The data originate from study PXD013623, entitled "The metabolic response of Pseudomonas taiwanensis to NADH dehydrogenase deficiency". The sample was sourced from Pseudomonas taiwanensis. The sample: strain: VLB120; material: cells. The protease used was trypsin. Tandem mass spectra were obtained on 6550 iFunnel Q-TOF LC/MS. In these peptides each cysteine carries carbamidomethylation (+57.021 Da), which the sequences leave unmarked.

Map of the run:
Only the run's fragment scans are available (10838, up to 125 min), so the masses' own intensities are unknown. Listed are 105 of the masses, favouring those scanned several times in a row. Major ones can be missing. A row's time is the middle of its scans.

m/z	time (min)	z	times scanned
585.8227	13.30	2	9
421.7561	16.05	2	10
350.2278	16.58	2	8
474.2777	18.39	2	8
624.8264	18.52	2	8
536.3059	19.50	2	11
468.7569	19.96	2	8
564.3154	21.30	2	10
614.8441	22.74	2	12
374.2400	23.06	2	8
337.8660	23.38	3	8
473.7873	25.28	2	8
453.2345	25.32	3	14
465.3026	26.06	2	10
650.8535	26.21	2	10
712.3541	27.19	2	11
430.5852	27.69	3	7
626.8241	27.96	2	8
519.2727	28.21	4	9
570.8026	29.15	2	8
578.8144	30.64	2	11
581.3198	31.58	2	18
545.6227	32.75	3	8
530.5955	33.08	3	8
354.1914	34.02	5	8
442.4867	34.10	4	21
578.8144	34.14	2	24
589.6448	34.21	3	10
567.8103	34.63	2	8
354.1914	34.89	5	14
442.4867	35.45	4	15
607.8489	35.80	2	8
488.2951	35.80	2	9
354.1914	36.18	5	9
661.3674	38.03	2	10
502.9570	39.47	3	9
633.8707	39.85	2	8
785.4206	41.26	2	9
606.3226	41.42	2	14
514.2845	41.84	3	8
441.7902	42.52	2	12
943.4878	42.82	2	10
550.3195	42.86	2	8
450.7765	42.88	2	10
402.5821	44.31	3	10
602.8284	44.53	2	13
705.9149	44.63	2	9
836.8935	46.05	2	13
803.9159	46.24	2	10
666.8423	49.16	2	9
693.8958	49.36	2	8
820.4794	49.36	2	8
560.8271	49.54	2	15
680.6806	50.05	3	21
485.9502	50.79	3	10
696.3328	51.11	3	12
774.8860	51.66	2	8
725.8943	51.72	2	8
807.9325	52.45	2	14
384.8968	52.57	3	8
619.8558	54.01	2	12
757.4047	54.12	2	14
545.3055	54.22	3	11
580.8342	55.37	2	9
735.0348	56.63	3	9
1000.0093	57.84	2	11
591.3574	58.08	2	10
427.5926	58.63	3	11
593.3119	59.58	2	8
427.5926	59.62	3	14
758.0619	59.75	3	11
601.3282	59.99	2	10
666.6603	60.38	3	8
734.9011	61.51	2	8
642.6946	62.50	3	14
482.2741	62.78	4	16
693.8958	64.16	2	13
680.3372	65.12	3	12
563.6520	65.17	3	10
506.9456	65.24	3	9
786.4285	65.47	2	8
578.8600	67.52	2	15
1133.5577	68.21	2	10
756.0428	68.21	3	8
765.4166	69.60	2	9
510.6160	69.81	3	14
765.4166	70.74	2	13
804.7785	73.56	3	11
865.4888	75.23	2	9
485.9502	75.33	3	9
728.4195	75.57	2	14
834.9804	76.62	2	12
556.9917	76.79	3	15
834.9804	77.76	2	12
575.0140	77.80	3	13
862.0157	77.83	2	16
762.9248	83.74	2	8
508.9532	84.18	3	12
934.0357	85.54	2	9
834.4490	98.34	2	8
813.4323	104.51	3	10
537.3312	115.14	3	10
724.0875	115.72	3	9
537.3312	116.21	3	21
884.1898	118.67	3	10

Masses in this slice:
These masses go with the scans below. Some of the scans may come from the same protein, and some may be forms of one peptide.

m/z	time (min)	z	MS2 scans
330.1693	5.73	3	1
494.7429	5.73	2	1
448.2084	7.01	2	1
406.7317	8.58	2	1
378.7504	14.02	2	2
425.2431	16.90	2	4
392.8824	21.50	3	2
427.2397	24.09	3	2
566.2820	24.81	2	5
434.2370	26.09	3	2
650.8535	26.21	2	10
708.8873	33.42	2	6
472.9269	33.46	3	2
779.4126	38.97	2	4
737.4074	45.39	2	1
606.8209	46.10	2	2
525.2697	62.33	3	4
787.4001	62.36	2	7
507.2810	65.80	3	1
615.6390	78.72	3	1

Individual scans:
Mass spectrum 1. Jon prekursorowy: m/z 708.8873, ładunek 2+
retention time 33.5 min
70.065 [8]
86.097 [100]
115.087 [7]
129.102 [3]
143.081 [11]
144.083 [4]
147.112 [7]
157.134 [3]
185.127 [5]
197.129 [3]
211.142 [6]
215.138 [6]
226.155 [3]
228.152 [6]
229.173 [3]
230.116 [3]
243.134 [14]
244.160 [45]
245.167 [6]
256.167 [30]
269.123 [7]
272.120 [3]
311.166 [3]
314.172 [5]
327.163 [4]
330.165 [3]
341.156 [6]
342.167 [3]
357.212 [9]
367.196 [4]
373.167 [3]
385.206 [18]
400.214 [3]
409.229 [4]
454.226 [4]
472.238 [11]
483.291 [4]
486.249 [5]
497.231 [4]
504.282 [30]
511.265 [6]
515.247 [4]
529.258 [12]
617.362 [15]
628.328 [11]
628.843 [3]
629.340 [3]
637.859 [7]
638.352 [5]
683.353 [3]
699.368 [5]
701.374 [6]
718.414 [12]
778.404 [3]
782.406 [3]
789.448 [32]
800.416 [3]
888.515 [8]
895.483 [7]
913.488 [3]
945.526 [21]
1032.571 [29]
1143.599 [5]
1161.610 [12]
Matched peaks: 147.11 (y1+), 504.28 (y4+), 617.36 (y5+), 718.41 (y6+), 789.45 (y7+), 888.52 (y8+), 945.53 (y9+), 1032.57 (y10+), 1161.61 (y11+), 637.86 (y12++), 143.08 (b2+), 256.17 (b3+), 385.21 (b4+), 472.24 (b5+), 529.26 (b6+), 628.33 (b7+), 699.37 (b8+), 800.42 (b9+), 913.49 (b10+), 129.10 (y1-H2O+), 226.16 (y2-H2O+), 701.37 (y6-NH3+), 1143.60 (y11-H2O+), 628.84 (y12-H2O++), 629.34 (y12-NH3++), 367.20 (b4-H2O+), 454.23 (b5-H2O+), 782.41 (b9-H2O+), 895.48 (b10-H2O+), 115.09 (a2+), 357.21 (a4+), 157.13 (internal AI-CO), 185.13 (internal AI), 197.13 (internal TL-H2O), 211.14 (internal LP), 215.14 (internal TL), 243.13 (internal IE), 314.17 (internal AIE), 330.17 (internal IES), 70.07 (imm P), 86.10 (imm L/I)
Peptide: AAIESGVATLPYPK
Estimated probability: 0.99

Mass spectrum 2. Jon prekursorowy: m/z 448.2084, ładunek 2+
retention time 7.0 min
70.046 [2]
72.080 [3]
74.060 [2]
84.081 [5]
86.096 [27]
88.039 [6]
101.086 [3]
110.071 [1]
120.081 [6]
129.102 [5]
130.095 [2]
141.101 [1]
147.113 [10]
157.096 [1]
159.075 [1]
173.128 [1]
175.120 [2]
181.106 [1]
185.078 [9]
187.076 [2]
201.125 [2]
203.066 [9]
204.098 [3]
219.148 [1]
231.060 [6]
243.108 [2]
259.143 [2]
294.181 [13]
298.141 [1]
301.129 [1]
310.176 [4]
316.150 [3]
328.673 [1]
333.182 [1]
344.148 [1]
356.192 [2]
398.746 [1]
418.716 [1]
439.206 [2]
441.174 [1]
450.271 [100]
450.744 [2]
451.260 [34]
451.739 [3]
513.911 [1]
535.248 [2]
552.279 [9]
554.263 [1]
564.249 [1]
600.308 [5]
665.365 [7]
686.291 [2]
Matched peaks: 147.11 (y1+), 310.18 (y2+), 552.28 (y4+), 665.37 (y5+), 333.18 (y5++), 231.06 (b2+), 344.15 (b3+), 129.10 (y1-H2O+), 535.25 (y4-NH3+), 88.04 (a1+), 203.07 (a2+), 316.15 (a3+), 439.21 (parent-H2O++), 356.19 (internal LNQ), 84.08 (imm K-NH3), 86.10 (imm L/I)
Peptide: DDLNQYK
Estimated probability: 0.80

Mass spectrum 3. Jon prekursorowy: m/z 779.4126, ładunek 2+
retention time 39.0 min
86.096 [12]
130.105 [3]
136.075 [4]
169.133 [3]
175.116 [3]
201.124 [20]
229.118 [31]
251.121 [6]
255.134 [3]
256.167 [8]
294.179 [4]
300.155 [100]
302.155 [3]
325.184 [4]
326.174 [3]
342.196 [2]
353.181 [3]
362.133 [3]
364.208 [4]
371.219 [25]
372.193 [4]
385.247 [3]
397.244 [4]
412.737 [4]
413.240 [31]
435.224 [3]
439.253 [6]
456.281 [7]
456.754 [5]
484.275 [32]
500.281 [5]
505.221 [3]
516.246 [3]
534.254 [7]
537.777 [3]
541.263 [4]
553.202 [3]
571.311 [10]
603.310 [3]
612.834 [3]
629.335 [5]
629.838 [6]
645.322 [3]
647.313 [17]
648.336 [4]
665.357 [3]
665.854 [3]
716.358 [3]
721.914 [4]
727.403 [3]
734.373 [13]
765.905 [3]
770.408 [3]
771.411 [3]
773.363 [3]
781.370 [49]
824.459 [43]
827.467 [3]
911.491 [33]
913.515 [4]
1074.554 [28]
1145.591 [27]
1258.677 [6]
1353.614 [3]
Matched peaks: 175.12 (y1+), 500.28 (y4+), 571.31 (y5+), 727.40 (y7+), 364.21 (y7++), 824.46 (y8+), 412.74 (y8++), 911.49 (y9+), 1074.55 (y10+), 537.78 (y10++), 1145.59 (y11+), 1258.68 (y12+), 629.84 (y12++), 665.36 (y13++), 721.91 (y14++), 229.12 (b2+), 300.16 (b3+), 413.24 (b4+), 484.28 (b5+), 734.37 (b7+), 629.34 (b6-H2O+), 716.36 (b7-H2O+), 201.12 (a2+), 456.28 (a5+), 770.41 (parent-H2O++), 256.17 (internal ALA), 325.18 (internal PGVA), 435.22 (internal LAYS), 86.10 (imm L/I), 136.08 (imm Y), 665.85 (y13++ isotope)
Peptide: DLALAYSPGVAEPVR
Estimated probability: 0.99

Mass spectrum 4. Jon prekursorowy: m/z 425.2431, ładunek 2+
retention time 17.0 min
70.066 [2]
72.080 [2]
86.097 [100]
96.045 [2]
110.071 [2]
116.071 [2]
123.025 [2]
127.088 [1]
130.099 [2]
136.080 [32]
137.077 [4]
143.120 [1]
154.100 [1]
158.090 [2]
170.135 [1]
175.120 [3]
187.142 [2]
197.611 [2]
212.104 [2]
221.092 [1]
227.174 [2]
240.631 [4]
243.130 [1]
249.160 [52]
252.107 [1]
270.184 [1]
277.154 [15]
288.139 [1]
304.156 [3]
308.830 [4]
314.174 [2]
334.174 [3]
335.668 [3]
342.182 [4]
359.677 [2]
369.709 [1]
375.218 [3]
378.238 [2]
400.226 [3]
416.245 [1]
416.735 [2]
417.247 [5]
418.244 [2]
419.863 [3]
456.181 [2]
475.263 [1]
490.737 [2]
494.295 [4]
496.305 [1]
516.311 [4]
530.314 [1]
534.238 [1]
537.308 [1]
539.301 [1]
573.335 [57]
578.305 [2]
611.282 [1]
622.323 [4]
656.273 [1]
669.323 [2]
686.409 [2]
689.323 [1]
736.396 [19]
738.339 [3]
Matched peaks: 175.12 (y1+), 304.16 (y2+), 417.25 (y3+), 516.31 (y4+), 573.34 (y5+), 736.40 (y6+), 277.15 (b2+), 334.17 (b3+), 158.09 (y1-NH3+), 400.23 (y3-NH3+), 249.16 (a2+), 416.25 (parent-H2O++), 416.74 (parent-NH3++), 221.09 (internal YG), 72.08 (imm V), 86.10 (imm L/I)
Peptide: IYGVLER
Estimated probability: 0.99

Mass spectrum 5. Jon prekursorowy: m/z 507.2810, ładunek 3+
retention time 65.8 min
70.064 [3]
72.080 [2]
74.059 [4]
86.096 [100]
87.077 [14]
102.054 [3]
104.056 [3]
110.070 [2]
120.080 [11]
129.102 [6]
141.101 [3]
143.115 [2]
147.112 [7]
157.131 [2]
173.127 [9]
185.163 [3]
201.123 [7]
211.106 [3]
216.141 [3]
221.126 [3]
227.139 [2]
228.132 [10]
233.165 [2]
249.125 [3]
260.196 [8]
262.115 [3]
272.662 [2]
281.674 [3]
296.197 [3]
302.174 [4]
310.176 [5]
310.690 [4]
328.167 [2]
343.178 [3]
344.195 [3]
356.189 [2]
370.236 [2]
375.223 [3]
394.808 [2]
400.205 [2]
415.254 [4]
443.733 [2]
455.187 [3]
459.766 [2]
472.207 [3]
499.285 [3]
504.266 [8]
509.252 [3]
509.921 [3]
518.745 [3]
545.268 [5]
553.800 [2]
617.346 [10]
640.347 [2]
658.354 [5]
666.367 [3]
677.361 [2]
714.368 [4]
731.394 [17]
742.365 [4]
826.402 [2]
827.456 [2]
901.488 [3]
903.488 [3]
Matched peaks: 147.11 (y1+), 74.06 (y1++), 260.20 (y2+), 375.22 (y3+), 504.27 (y4+), 617.35 (y5+), 731.39 (y6+), 901.49 (y8+), 201.12 (b2+), 415.25 (b4+), 903.49 (b9+), 129.10 (y1-H2O+), 714.37 (y6-NH3+), 827.46 (y7-NH3+), 296.20 (b3-H2O+), 658.35 (b7-H2O+), 173.13 (a2+), 221.13 (internal TF-CO), 228.13 (internal IN), 249.13 (internal TF), 262.12 (internal FGG), 86.10 (imm L/I), 102.05 (imm E), 120.08 (imm F)
Peptide: ISITFGGINLEDIK
Estimated probability: 0.99

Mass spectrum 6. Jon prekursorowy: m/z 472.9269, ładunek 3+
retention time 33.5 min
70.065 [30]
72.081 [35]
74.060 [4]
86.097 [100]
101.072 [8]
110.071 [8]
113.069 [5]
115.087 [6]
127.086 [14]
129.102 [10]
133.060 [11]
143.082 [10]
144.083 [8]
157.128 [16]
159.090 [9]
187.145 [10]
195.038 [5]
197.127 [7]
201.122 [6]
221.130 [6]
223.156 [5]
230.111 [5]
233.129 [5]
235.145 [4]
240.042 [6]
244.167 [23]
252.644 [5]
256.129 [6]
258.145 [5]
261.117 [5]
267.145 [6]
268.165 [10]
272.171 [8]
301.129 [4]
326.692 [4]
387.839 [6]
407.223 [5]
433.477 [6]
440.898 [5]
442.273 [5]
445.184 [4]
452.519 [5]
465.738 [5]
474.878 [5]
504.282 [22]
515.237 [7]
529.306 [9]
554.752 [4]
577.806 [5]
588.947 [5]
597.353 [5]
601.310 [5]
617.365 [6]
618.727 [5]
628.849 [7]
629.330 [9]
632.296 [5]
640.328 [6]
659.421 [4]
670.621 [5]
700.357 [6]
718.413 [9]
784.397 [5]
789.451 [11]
Same neutral mass as scan 1, at another charge and at about the same time. The peaks in common include that scan's b2+, y4+, y5+, y6+ and y7+.
Matched peaks: 74.06 (y1++), 244.17 (y2+), 407.22 (y3+), 504.28 (y4+), 252.64 (y4++), 617.37 (y5+), 718.41 (y6+), 789.45 (y7+), 143.08 (b2+), 129.10 (y1-H2O+), 628.85 (y12-H2O++), 629.33 (y12-NH3++), 115.09 (a2+), 70.07 (imm P), 72.08 (imm V), 86.10 (imm L/I)
Peptide: AAIESGVATLPYPK
Estimated probability: 0.99

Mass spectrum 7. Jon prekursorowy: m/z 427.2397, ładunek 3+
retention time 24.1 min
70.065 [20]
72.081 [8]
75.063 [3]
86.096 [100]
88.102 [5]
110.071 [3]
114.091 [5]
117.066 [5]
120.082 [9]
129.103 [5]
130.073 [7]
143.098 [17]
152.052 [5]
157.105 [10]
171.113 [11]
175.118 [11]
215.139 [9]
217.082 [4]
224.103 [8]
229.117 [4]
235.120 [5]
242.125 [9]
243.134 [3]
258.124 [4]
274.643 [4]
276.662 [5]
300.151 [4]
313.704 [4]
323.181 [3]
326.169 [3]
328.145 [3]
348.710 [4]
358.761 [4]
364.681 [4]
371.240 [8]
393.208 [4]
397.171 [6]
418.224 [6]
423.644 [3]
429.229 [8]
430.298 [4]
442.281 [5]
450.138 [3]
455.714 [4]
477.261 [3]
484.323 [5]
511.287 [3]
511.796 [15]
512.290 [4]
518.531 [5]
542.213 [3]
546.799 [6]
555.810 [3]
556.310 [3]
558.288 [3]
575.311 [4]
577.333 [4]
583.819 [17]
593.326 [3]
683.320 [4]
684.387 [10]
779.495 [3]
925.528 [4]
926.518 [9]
Matched peaks: none made
Peptide: no confident match

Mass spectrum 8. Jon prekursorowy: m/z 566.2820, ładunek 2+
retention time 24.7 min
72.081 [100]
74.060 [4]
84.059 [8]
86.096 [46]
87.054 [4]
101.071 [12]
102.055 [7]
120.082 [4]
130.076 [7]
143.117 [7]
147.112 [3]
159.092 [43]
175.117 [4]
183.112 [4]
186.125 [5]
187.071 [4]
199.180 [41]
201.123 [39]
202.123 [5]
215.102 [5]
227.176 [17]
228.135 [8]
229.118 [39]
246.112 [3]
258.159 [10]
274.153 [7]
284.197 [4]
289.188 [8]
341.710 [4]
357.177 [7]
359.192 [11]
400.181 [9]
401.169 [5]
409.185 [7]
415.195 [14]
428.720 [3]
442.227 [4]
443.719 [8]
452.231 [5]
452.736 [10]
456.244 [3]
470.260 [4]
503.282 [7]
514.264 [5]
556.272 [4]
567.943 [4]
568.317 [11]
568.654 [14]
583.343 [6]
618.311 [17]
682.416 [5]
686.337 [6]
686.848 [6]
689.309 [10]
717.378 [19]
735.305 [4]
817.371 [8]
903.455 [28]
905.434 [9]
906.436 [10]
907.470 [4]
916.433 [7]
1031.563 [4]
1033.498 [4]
Matched peaks: 147.11 (y1+), 289.19 (y3+), 503.28 (y5+), 618.31 (y6+), 717.38 (y7+), 359.19 (y7++), 903.46 (y8+), 452.23 (y8++), 229.12 (b2+), 415.20 (b3+), 514.26 (b4+), 443.72 (y8-NH3++), 201.12 (a2+), 187.07 (internal DA), 215.10 (internal VD), 357.18 (internal VDAA), 401.17 (internal DVDA), 72.08 (imm V), 102.06 (imm E), 159.09 (imm W)
Peptide: VEWVDVDAAK
Estimated probability: 0.99

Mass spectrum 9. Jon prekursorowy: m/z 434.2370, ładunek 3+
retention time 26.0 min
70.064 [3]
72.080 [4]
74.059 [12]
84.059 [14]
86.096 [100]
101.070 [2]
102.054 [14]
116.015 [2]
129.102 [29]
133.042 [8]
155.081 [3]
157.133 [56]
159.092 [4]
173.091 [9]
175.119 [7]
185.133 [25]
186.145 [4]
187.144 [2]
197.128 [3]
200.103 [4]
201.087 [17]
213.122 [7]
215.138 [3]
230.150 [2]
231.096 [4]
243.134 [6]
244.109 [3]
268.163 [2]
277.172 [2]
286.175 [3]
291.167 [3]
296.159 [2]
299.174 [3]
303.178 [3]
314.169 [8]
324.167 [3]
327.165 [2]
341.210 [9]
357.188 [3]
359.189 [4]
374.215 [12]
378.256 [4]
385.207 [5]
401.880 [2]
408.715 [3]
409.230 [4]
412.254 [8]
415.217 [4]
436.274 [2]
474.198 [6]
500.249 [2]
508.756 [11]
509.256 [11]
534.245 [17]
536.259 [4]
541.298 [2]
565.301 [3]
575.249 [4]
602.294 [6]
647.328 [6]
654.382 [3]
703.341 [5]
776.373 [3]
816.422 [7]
Matched peaks: 175.12 (y1+), 303.18 (y2+), 374.22 (y3+), 534.25 (y4+), 647.33 (y5+), 324.17 (y5++), 776.37 (y6+), 412.25 (b4+), 654.38 (b6+), 357.19 (y3-NH3+), 536.26 (y9-NH3++), 296.16 (internal ALE-H2O), 299.17 (internal VQA), 314.17 (internal ALE), 72.08 (imm V), 86.10 (imm L/I), 101.07 (imm Q), 102.05 (imm E), 133.04 (imm C(cam))
Peptide: IVQALELCAQR
Estimated probability: 0.99

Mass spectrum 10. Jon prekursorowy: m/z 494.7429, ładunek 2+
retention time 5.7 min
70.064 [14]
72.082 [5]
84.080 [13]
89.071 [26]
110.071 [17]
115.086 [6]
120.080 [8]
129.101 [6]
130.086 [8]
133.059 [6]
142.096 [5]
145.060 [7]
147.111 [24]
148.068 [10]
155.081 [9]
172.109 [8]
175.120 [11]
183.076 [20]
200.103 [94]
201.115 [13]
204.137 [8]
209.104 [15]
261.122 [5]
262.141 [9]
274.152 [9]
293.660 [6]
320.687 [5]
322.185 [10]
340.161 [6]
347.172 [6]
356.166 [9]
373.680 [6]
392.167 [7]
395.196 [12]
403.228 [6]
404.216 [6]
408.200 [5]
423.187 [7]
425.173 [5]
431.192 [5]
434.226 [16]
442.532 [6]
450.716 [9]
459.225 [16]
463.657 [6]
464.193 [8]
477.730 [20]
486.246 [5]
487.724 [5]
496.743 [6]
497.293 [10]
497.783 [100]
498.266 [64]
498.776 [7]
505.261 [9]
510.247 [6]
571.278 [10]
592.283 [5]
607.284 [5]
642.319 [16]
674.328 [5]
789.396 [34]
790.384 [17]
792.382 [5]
Matched peaks: 147.11 (y1+), 262.14 (y2+), 434.23 (y4+), 571.28 (y5+), 642.32 (y6+), 789.40 (y7+), 395.20 (y7++), 459.23 (y8++), 200.10 (b2+), 347.17 (b3+), 129.10 (y1-H2O+), 130.09 (y1-NH3+), 209.10 (y4-NH3++), 450.72 (y8-NH3++), 183.08 (b2-NH3+), 172.11 (a2+), 84.08 (imm K-NH3), 110.07 (imm H), 120.08 (imm F)
Peptide: AQFAHATDK
Estimated probability: 0.99

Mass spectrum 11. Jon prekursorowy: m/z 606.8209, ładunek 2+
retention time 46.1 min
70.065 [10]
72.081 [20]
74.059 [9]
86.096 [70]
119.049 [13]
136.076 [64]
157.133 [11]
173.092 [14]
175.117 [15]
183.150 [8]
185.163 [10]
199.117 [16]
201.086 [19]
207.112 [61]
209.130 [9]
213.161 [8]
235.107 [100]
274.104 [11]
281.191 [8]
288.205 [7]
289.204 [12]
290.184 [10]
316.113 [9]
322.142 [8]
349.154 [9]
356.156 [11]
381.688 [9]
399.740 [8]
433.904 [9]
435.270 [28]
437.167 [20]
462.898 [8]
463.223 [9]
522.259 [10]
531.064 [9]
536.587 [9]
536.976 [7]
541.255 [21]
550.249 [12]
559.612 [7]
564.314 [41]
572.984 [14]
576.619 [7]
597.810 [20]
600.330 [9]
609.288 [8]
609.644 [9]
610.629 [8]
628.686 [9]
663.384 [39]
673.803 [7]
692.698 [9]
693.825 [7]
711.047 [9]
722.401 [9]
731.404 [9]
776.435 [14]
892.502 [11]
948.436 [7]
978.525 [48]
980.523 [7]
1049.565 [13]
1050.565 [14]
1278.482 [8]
Matched peaks: 175.12 (y1+), 288.21 (y2+), 435.27 (y3+), 564.31 (y4+), 663.38 (y5+), 978.53 (y8+), 1049.57 (y9+), 235.11 (b2+), 322.14 (b3+), 437.17 (b4+), 550.25 (b5+), 207.11 (a2+), 522.26 (a5+), 597.81 (parent-H2O++), 185.16 (internal LV-CO), 213.16 (internal LV), 274.10 (internal ASD), 72.08 (imm V), 86.10 (imm L/I), 136.08 (imm Y), 1050.57 (y9+ isotope)
Peptide: YASDLVEFIR
Estimated probability: 0.90

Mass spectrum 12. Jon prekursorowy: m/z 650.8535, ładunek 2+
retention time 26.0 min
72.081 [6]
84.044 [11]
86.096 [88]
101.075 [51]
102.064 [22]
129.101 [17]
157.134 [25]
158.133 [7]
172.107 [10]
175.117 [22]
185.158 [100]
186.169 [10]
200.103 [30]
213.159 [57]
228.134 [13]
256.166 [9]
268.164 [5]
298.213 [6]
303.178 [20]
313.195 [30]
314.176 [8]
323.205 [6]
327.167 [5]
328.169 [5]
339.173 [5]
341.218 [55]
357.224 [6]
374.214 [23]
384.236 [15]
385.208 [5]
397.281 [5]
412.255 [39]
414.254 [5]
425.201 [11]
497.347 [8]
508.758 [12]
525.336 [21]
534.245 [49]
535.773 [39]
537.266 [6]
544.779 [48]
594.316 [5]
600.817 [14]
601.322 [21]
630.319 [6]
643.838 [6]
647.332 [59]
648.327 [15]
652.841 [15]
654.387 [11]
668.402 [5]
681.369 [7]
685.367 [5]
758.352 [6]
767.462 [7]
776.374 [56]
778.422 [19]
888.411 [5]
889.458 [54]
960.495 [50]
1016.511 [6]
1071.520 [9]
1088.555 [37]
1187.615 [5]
Same neutral mass as scan 9, at another charge and at about the same time. The peaks in common include scan 9's b4+, b6+, y1+, y2+, y3+, y4+, y5+ and y6+.
Matched peaks: 175.12 (y1+), 303.18 (y2+), 374.21 (y3+), 534.25 (y4+), 647.33 (y5+), 776.37 (y6+), 889.46 (y7+), 960.50 (y8+), 1088.56 (y9+), 544.78 (y9++), 1187.62 (y10+), 594.32 (y10++), 213.16 (b2+), 341.22 (b3+), 412.26 (b4+), 525.34 (b5+), 654.39 (b6+), 767.46 (b7+), 758.35 (y6-H2O+), 1071.52 (y9-NH3+), 535.77 (y9-H2O++), 323.21 (b3-H2O+), 497.35 (a5+), 172.11 (internal QA-CO), 200.10 (internal QA), 228.13 (internal VQ), 72.08 (imm V), 84.04 (imm E-H2O), 86.10 (imm L/I)
Peptide: IVQALELCAQR
Estimated probability: 0.99

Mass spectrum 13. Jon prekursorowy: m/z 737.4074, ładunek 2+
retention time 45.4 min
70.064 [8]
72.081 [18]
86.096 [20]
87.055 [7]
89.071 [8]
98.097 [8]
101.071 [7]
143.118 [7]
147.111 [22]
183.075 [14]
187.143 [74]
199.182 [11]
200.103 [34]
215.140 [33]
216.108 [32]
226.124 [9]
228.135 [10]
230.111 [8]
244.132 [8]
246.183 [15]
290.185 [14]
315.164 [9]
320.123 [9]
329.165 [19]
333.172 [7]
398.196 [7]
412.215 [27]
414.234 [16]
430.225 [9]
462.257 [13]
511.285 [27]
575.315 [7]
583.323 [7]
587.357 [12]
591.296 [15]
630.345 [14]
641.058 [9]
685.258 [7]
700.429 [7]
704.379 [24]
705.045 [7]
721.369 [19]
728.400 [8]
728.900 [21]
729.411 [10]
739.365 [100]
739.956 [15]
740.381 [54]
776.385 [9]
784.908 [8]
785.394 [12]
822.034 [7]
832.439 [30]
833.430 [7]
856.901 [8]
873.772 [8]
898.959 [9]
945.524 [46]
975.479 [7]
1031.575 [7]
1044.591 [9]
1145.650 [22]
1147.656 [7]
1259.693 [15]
Matched peaks: 147.11 (y1+), 246.18 (y2+), 462.26 (y4+), 591.30 (y5+), 704.38 (y6+), 832.44 (y7+), 945.52 (y8+), 1044.59 (y9+), 1145.65 (y10+), 1259.69 (y11+), 630.35 (y11++), 215.14 (b2+), 430.23 (b4+), 412.22 (b4-H2O+), 511.29 (b5-H2O+), 187.14 (a2+), 728.40 (parent-H2O++), 728.90 (parent-NH3++), 228.14 (internal LN), 315.16 (internal NTV), 72.08 (imm V), 86.10 (imm L/I), 87.06 (imm N), 101.07 (imm Q)
Peptide: TLNTVLQLESEVK
Estimated probability: 0.99

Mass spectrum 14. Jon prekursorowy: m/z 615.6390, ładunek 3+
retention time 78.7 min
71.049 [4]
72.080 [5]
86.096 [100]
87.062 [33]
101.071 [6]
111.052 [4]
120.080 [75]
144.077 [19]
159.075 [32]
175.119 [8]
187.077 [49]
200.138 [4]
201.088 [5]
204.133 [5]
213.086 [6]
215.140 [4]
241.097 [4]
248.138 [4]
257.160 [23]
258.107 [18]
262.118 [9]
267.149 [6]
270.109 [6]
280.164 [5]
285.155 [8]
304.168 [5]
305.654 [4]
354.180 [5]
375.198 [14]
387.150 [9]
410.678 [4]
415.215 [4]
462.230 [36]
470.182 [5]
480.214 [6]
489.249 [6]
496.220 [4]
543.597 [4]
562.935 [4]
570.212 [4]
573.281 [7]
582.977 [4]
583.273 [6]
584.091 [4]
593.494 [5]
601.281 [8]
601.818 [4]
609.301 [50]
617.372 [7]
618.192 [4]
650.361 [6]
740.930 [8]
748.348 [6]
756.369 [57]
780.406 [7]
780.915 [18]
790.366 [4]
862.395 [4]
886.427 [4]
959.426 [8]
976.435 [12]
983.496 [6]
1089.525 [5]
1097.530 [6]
Matched peaks: 175.12 (y1+), 304.17 (y2+), 375.20 (y3+), 756.37 (y6+), 976.44 (b9+), 1089.53 (b10+), 601.82 (b11++), 959.43 (b9-NH3+), 480.21 (b9-NH3++), 257.16 (internal KAG), 86.10 (imm L/I), 101.07 (imm Q), 120.08 (imm F)
Peptide: FEDKAGAEQIIMHAER
Estimated probability: 0.80
Probable second peptide in the scan: DAAETLFNNLFFSAER (3+), giving 258.11 (b3+), 387.15 (b4+), 462.23 (y4+), 601.28 (b6+), 609.30 (y5+), 748.35 (b7+), 862.40 (b8+), 983.50 (y8+), 1097.53 (y9+)

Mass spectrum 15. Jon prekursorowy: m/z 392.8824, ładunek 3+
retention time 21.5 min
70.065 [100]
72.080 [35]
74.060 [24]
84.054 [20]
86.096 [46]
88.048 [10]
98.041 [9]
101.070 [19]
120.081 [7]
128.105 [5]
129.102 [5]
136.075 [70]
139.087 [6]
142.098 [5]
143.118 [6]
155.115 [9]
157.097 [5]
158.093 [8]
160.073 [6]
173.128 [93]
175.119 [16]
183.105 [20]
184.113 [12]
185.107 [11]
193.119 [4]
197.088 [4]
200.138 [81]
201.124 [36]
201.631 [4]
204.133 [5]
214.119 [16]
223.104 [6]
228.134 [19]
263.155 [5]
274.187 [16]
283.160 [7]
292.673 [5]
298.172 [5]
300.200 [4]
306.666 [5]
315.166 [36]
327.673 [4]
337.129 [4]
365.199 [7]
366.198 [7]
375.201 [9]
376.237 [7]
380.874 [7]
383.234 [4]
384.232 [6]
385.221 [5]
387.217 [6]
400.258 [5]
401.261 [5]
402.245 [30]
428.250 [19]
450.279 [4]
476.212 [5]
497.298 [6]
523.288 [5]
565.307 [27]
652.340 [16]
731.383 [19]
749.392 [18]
Matched peaks: 175.12 (y1+), 274.19 (y2+), 402.25 (y3+), 565.31 (y4+), 283.16 (y4++), 652.34 (y5+), 749.39 (y6+), 375.20 (y6++), 201.12 (b2+), 315.17 (b3+), 428.25 (b4+), 158.09 (y1-NH3+), 384.23 (y3-H2O+), 385.22 (y3-NH3+), 731.38 (y6-H2O+), 366.20 (y6-H2O++), 74.06 (a1+), 173.13 (a2+), 400.26 (a4+), 200.14 (internal NI-CO), 214.12 (internal VN), 228.13 (internal NI), 476.21 (internal PSYQ), 70.07 (imm P), 72.08 (imm V), 86.10 (imm L/I), 101.07 (imm Q), 136.08 (imm Y)
Peptide: TVNIPSYQVR
Estimated probability: 0.99

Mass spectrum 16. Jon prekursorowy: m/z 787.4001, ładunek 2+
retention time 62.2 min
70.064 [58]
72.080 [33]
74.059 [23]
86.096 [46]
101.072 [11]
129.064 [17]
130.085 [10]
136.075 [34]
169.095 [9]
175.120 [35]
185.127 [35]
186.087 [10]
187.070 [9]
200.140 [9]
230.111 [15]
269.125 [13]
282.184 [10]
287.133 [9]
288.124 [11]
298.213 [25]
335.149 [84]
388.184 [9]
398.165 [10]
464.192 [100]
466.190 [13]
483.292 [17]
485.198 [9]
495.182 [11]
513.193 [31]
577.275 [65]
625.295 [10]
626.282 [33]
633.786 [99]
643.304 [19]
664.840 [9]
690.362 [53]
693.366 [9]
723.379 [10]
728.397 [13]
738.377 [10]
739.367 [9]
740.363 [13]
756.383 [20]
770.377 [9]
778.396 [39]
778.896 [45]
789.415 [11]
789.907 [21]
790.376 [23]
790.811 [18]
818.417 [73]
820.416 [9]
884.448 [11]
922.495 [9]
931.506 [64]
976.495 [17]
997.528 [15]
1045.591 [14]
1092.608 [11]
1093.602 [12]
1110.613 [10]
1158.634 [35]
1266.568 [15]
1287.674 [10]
Matched peaks: 175.12 (y1+), 335.15 (y2+), 464.19 (y3+), 577.28 (y4+), 690.36 (y5+), 818.42 (y6+), 931.51 (y7+), 1158.63 (y9+), 1287.67 (y10+), 723.38 (y12++), 129.06 (b2+), 230.11 (b3+), 287.13 (b4+), 643.30 (b7+), 756.38 (b8+), 884.45 (b9+), 997.53 (b10+), 1110.61 (b11+), 269.13 (b4-H2O+), 398.17 (b5-H2O+), 513.19 (b6-NH3+), 625.30 (b7-H2O+), 626.28 (b7-NH3+), 738.38 (b8-H2O+), 739.37 (b8-NH3+), 1092.61 (b11-H2O+), 1093.60 (b11-NH3+), 101.07 (a2+), 728.40 (a8+), 778.40 (parent-H2O++), 778.90 (parent-NH3++), 187.07 (internal GE), 74.06 (imm T), 86.10 (imm L/I)
Peptide: GATGENLLQLLECR
Estimated probability: 0.99

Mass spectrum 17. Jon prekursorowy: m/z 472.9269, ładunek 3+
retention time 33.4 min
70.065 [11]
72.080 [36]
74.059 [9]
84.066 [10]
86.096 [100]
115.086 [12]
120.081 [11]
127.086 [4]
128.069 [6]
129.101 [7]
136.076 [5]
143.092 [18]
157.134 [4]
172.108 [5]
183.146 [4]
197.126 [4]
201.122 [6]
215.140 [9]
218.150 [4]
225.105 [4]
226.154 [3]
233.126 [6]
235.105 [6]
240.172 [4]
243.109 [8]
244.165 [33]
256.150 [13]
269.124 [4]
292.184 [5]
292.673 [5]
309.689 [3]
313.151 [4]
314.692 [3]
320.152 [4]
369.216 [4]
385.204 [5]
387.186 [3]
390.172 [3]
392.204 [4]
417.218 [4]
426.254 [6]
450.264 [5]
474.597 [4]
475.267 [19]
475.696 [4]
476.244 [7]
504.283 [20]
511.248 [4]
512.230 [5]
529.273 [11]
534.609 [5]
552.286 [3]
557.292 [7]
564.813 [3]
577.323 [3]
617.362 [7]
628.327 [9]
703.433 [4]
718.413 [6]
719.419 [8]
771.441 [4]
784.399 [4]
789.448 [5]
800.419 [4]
Same precursor as scan 6 and at about the same time. Recurring here: that scan's y1++, y2+, y4+, y5+, y6+ and y7+.
Matched peaks: 74.06 (y1++), 244.17 (y2+), 504.28 (y4+), 617.36 (y5+), 718.41 (y6+), 789.45 (y7+), 385.20 (b4+), 628.33 (b7+), 800.42 (b9+), 129.10 (y1-H2O+), 226.15 (y2-H2O+), 771.44 (y7-H2O+), 511.25 (b6-H2O+), 115.09 (a2+), 197.13 (internal TL-H2O), 215.14 (internal TL), 387.19 (internal IESG), 70.07 (imm P), 72.08 (imm V), 86.10 (imm L/I), 136.08 (imm Y)
Peptide: AAIESGVATLPYPK
Estimated probability: 0.99

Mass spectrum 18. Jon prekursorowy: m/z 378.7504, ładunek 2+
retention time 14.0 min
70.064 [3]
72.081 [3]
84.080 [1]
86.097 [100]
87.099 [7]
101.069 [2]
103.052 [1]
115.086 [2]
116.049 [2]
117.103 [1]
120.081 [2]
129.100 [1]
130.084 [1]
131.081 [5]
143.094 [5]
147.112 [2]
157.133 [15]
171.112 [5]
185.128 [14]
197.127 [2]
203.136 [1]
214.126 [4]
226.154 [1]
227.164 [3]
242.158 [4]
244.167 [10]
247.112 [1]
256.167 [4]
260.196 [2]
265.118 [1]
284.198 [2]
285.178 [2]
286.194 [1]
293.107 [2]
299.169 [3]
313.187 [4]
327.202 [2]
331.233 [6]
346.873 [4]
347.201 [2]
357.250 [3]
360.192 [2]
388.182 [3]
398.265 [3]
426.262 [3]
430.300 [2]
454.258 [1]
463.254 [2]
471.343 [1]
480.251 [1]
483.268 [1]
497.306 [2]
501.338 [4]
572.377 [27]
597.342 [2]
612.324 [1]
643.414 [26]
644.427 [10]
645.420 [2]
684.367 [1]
Matched peaks: 147.11 (y1+), 260.20 (y2+), 331.23 (y3+), 430.30 (y4+), 501.34 (y5+), 572.38 (y6+), 643.41 (y7+), 185.13 (b2+), 256.17 (b3+), 327.20 (b4+), 497.31 (b6+), 130.08 (y1-NH3+), 157.13 (a2+), 171.11 (internal AV), 284.20 (internal VAL), 313.19 (internal AAAV), 72.08 (imm V), 84.08 (imm K-NH3), 86.10 (imm L/I), 87.10 (imm L/I isotope)
Peptide: IAAAVALK
Estimated probability: 0.99

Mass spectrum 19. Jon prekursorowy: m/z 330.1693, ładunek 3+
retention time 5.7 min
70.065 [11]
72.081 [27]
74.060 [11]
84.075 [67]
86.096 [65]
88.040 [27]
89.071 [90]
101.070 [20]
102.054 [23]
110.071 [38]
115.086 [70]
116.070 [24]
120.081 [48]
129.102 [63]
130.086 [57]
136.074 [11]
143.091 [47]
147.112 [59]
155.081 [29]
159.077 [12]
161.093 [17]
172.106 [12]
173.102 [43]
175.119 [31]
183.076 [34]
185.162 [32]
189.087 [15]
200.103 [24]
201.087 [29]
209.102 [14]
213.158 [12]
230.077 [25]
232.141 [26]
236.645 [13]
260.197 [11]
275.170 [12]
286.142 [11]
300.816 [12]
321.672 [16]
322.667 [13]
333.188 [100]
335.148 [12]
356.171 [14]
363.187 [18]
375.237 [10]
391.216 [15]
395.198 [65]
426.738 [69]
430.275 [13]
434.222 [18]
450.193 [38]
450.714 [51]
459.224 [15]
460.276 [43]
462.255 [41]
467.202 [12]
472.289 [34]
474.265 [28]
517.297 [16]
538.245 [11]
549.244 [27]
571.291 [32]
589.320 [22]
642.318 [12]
Same neutral mass as scan 10, in a different charge state and at about the same time. Shared peaks include that scan's b2+, y1+, y4+, y5+, y6+, y7++ and y8++.
Matched peaks: 147.11 (y1+), 74.06 (y1++), 363.19 (y3+), 434.22 (y4+), 571.29 (y5+), 286.14 (y5++), 642.32 (y6+), 395.20 (y7++), 459.22 (y8++), 200.10 (b2+), 129.10 (y1-H2O+), 130.09 (y1-NH3+), 209.10 (y4-NH3++), 450.71 (y8-NH3++), 183.08 (b2-NH3+), 538.25 (b5-NH3+), 172.11 (a2+), 356.17 (internal FAH), 88.04 (imm D), 101.07 (imm Q), 110.07 (imm H), 120.08 (imm F)
Peptide: AQFAHATDK
Estimated probability: 0.90

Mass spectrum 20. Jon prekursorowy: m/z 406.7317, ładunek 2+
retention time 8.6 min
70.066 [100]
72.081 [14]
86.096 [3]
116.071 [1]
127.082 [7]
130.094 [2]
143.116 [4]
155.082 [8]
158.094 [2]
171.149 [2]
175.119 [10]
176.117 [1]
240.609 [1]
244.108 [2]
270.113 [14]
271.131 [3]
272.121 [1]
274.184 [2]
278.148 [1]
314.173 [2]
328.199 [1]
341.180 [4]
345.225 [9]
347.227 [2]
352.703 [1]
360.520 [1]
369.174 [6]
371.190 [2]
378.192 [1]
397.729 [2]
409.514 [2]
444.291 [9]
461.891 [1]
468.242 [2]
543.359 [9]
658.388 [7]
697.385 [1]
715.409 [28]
Matched peaks: 175.12 (y1+), 274.18 (y2+), 345.23 (y3+), 444.29 (y4+), 543.36 (y5+), 658.39 (y6+), 715.41 (y7+), 155.08 (b2+), 270.11 (b3+), 369.17 (b4+), 468.24 (b5+), 158.09 (y1-NH3+), 328.20 (y3-NH3+), 341.18 (a4+), 397.73 (parent-H2O++), 314.17 (internal DVV), 371.19 (internal GDVV), 70.07 (imm P), 72.08 (imm V)
Peptide: PGDVVAVR
Estimated probability: 0.99

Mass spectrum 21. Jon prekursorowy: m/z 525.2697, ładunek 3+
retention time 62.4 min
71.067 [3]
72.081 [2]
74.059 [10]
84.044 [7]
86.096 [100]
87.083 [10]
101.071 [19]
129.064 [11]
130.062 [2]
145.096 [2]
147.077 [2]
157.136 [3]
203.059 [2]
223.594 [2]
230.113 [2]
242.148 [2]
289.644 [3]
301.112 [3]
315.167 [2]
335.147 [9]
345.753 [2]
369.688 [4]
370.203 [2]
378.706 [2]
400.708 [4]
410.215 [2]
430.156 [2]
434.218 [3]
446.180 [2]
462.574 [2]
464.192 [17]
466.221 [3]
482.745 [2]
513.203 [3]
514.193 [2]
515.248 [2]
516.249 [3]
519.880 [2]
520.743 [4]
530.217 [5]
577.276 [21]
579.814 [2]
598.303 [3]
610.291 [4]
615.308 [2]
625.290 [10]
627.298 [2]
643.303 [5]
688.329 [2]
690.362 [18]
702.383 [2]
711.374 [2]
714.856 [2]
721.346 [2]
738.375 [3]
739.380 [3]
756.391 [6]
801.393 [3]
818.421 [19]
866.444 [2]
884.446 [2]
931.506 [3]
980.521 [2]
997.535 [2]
The same neutral mass as scan 16, in a different charge state and at about the same time. Recurring here: scan 16's b9+, b10+, y2+, y3+, y4+, y5+, y6+ and y7+.
Matched peaks: 335.15 (y2+), 464.19 (y3+), 577.28 (y4+), 690.36 (y5+), 818.42 (y6+), 931.51 (y7+), 579.81 (y9++), 129.06 (b2+), 230.11 (b3+), 530.22 (b6+), 643.30 (b7+), 756.39 (b8+), 884.45 (b9+), 997.54 (b10+), 446.18 (y3-H2O+), 223.59 (y3-H2O++), 801.39 (y6-NH3+), 400.71 (y6-H2O++), 714.86 (y12-NH3++), 513.20 (b6-NH3+), 625.29 (b7-H2O+), 738.38 (b8-H2O+), 866.44 (b9-H2O+), 980.52 (b10-NH3+), 101.07 (a2+), 615.31 (a7+), 242.15 (internal LQ), 301.11 (internal GEN), 516.25 (internal LLEC), 74.06 (imm T), 84.04 (imm E-H2O), 86.10 (imm L/I)
Peptide: GATGENLLQLLECR
Estimated probability: 0.99

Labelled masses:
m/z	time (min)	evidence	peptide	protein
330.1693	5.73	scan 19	AQFAHATDK	Malate dehydrogenase (A0ABR6V2J7)
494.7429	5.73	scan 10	AQFAHATDK	Malate dehydrogenase (A0ABR6V2J7)
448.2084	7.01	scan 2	DDLNQYK (uncertain)	Malate dehydrogenase (A0ABR6V2J7), if the peptide is right
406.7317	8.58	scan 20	PGDVVAVR	rpsD
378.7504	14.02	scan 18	IAAAVALK	Malate dehydrogenase (A0ABR6V2J7)
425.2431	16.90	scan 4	IYGVLER	rpsD
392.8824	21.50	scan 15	TVNIPSYQVR	rpsD
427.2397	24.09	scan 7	unknown	-
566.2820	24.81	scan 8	VEWVDVDAAK	rpsD
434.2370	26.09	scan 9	IVQALELCAQR	rpsD
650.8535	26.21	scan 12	IVQALELCAQR	rpsD
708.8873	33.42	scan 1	AAIESGVATLPYPK	Malate dehydrogenase (A0ABR6V2J7)
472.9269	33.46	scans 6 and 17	AAIESGVATLPYPK	Malate dehydrogenase (A0ABR6V2J7)
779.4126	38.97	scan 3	DLALAYSPGVAEPVR	Malate dehydrogenase (A0ABR6V2J7)
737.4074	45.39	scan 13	TLNTVLQLESEVK	metF
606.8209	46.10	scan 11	YASDLVEFIR	metF
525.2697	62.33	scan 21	GATGENLLQLLECR	rpsD
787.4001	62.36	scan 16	GATGENLLQLLECR	rpsD
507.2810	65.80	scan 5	ISITFGGINLEDIK	Malate dehydrogenase (A0ABR6V2J7)
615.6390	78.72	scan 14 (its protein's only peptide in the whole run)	FEDKAGAEQIIMHAER (uncertain)	tssI, if the peptide is right (rests on one peptide)

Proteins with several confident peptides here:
- Scans 1, 3, 5, 6, 10, 17, 18 and 19: 5 peptides of Malate dehydrogenase (HU747_03055, A0ABR6V2J7). These scans cover residues 33-47, 125-138, 236-244, 342-349 and 396-409 of its 422 residues. Scan 2 may belong here too.
- Scans 4, 8, 9, 12, 15, 16, 20 and 21: 6 peptides of Small ribosomal subunit protein uS4 (rpsD, A0A7L9GHX5). These scans cover residues 64-70, 84-97, 129-146, 155-165 and 168-177 of its 206 residues.
- Scans 11 and 13: 2 peptides of Methylenetetrahydrofolate reductase (metF, A0A7L9GKV8). These scans cover residues 52-64 and 116-125 of its 281 residues.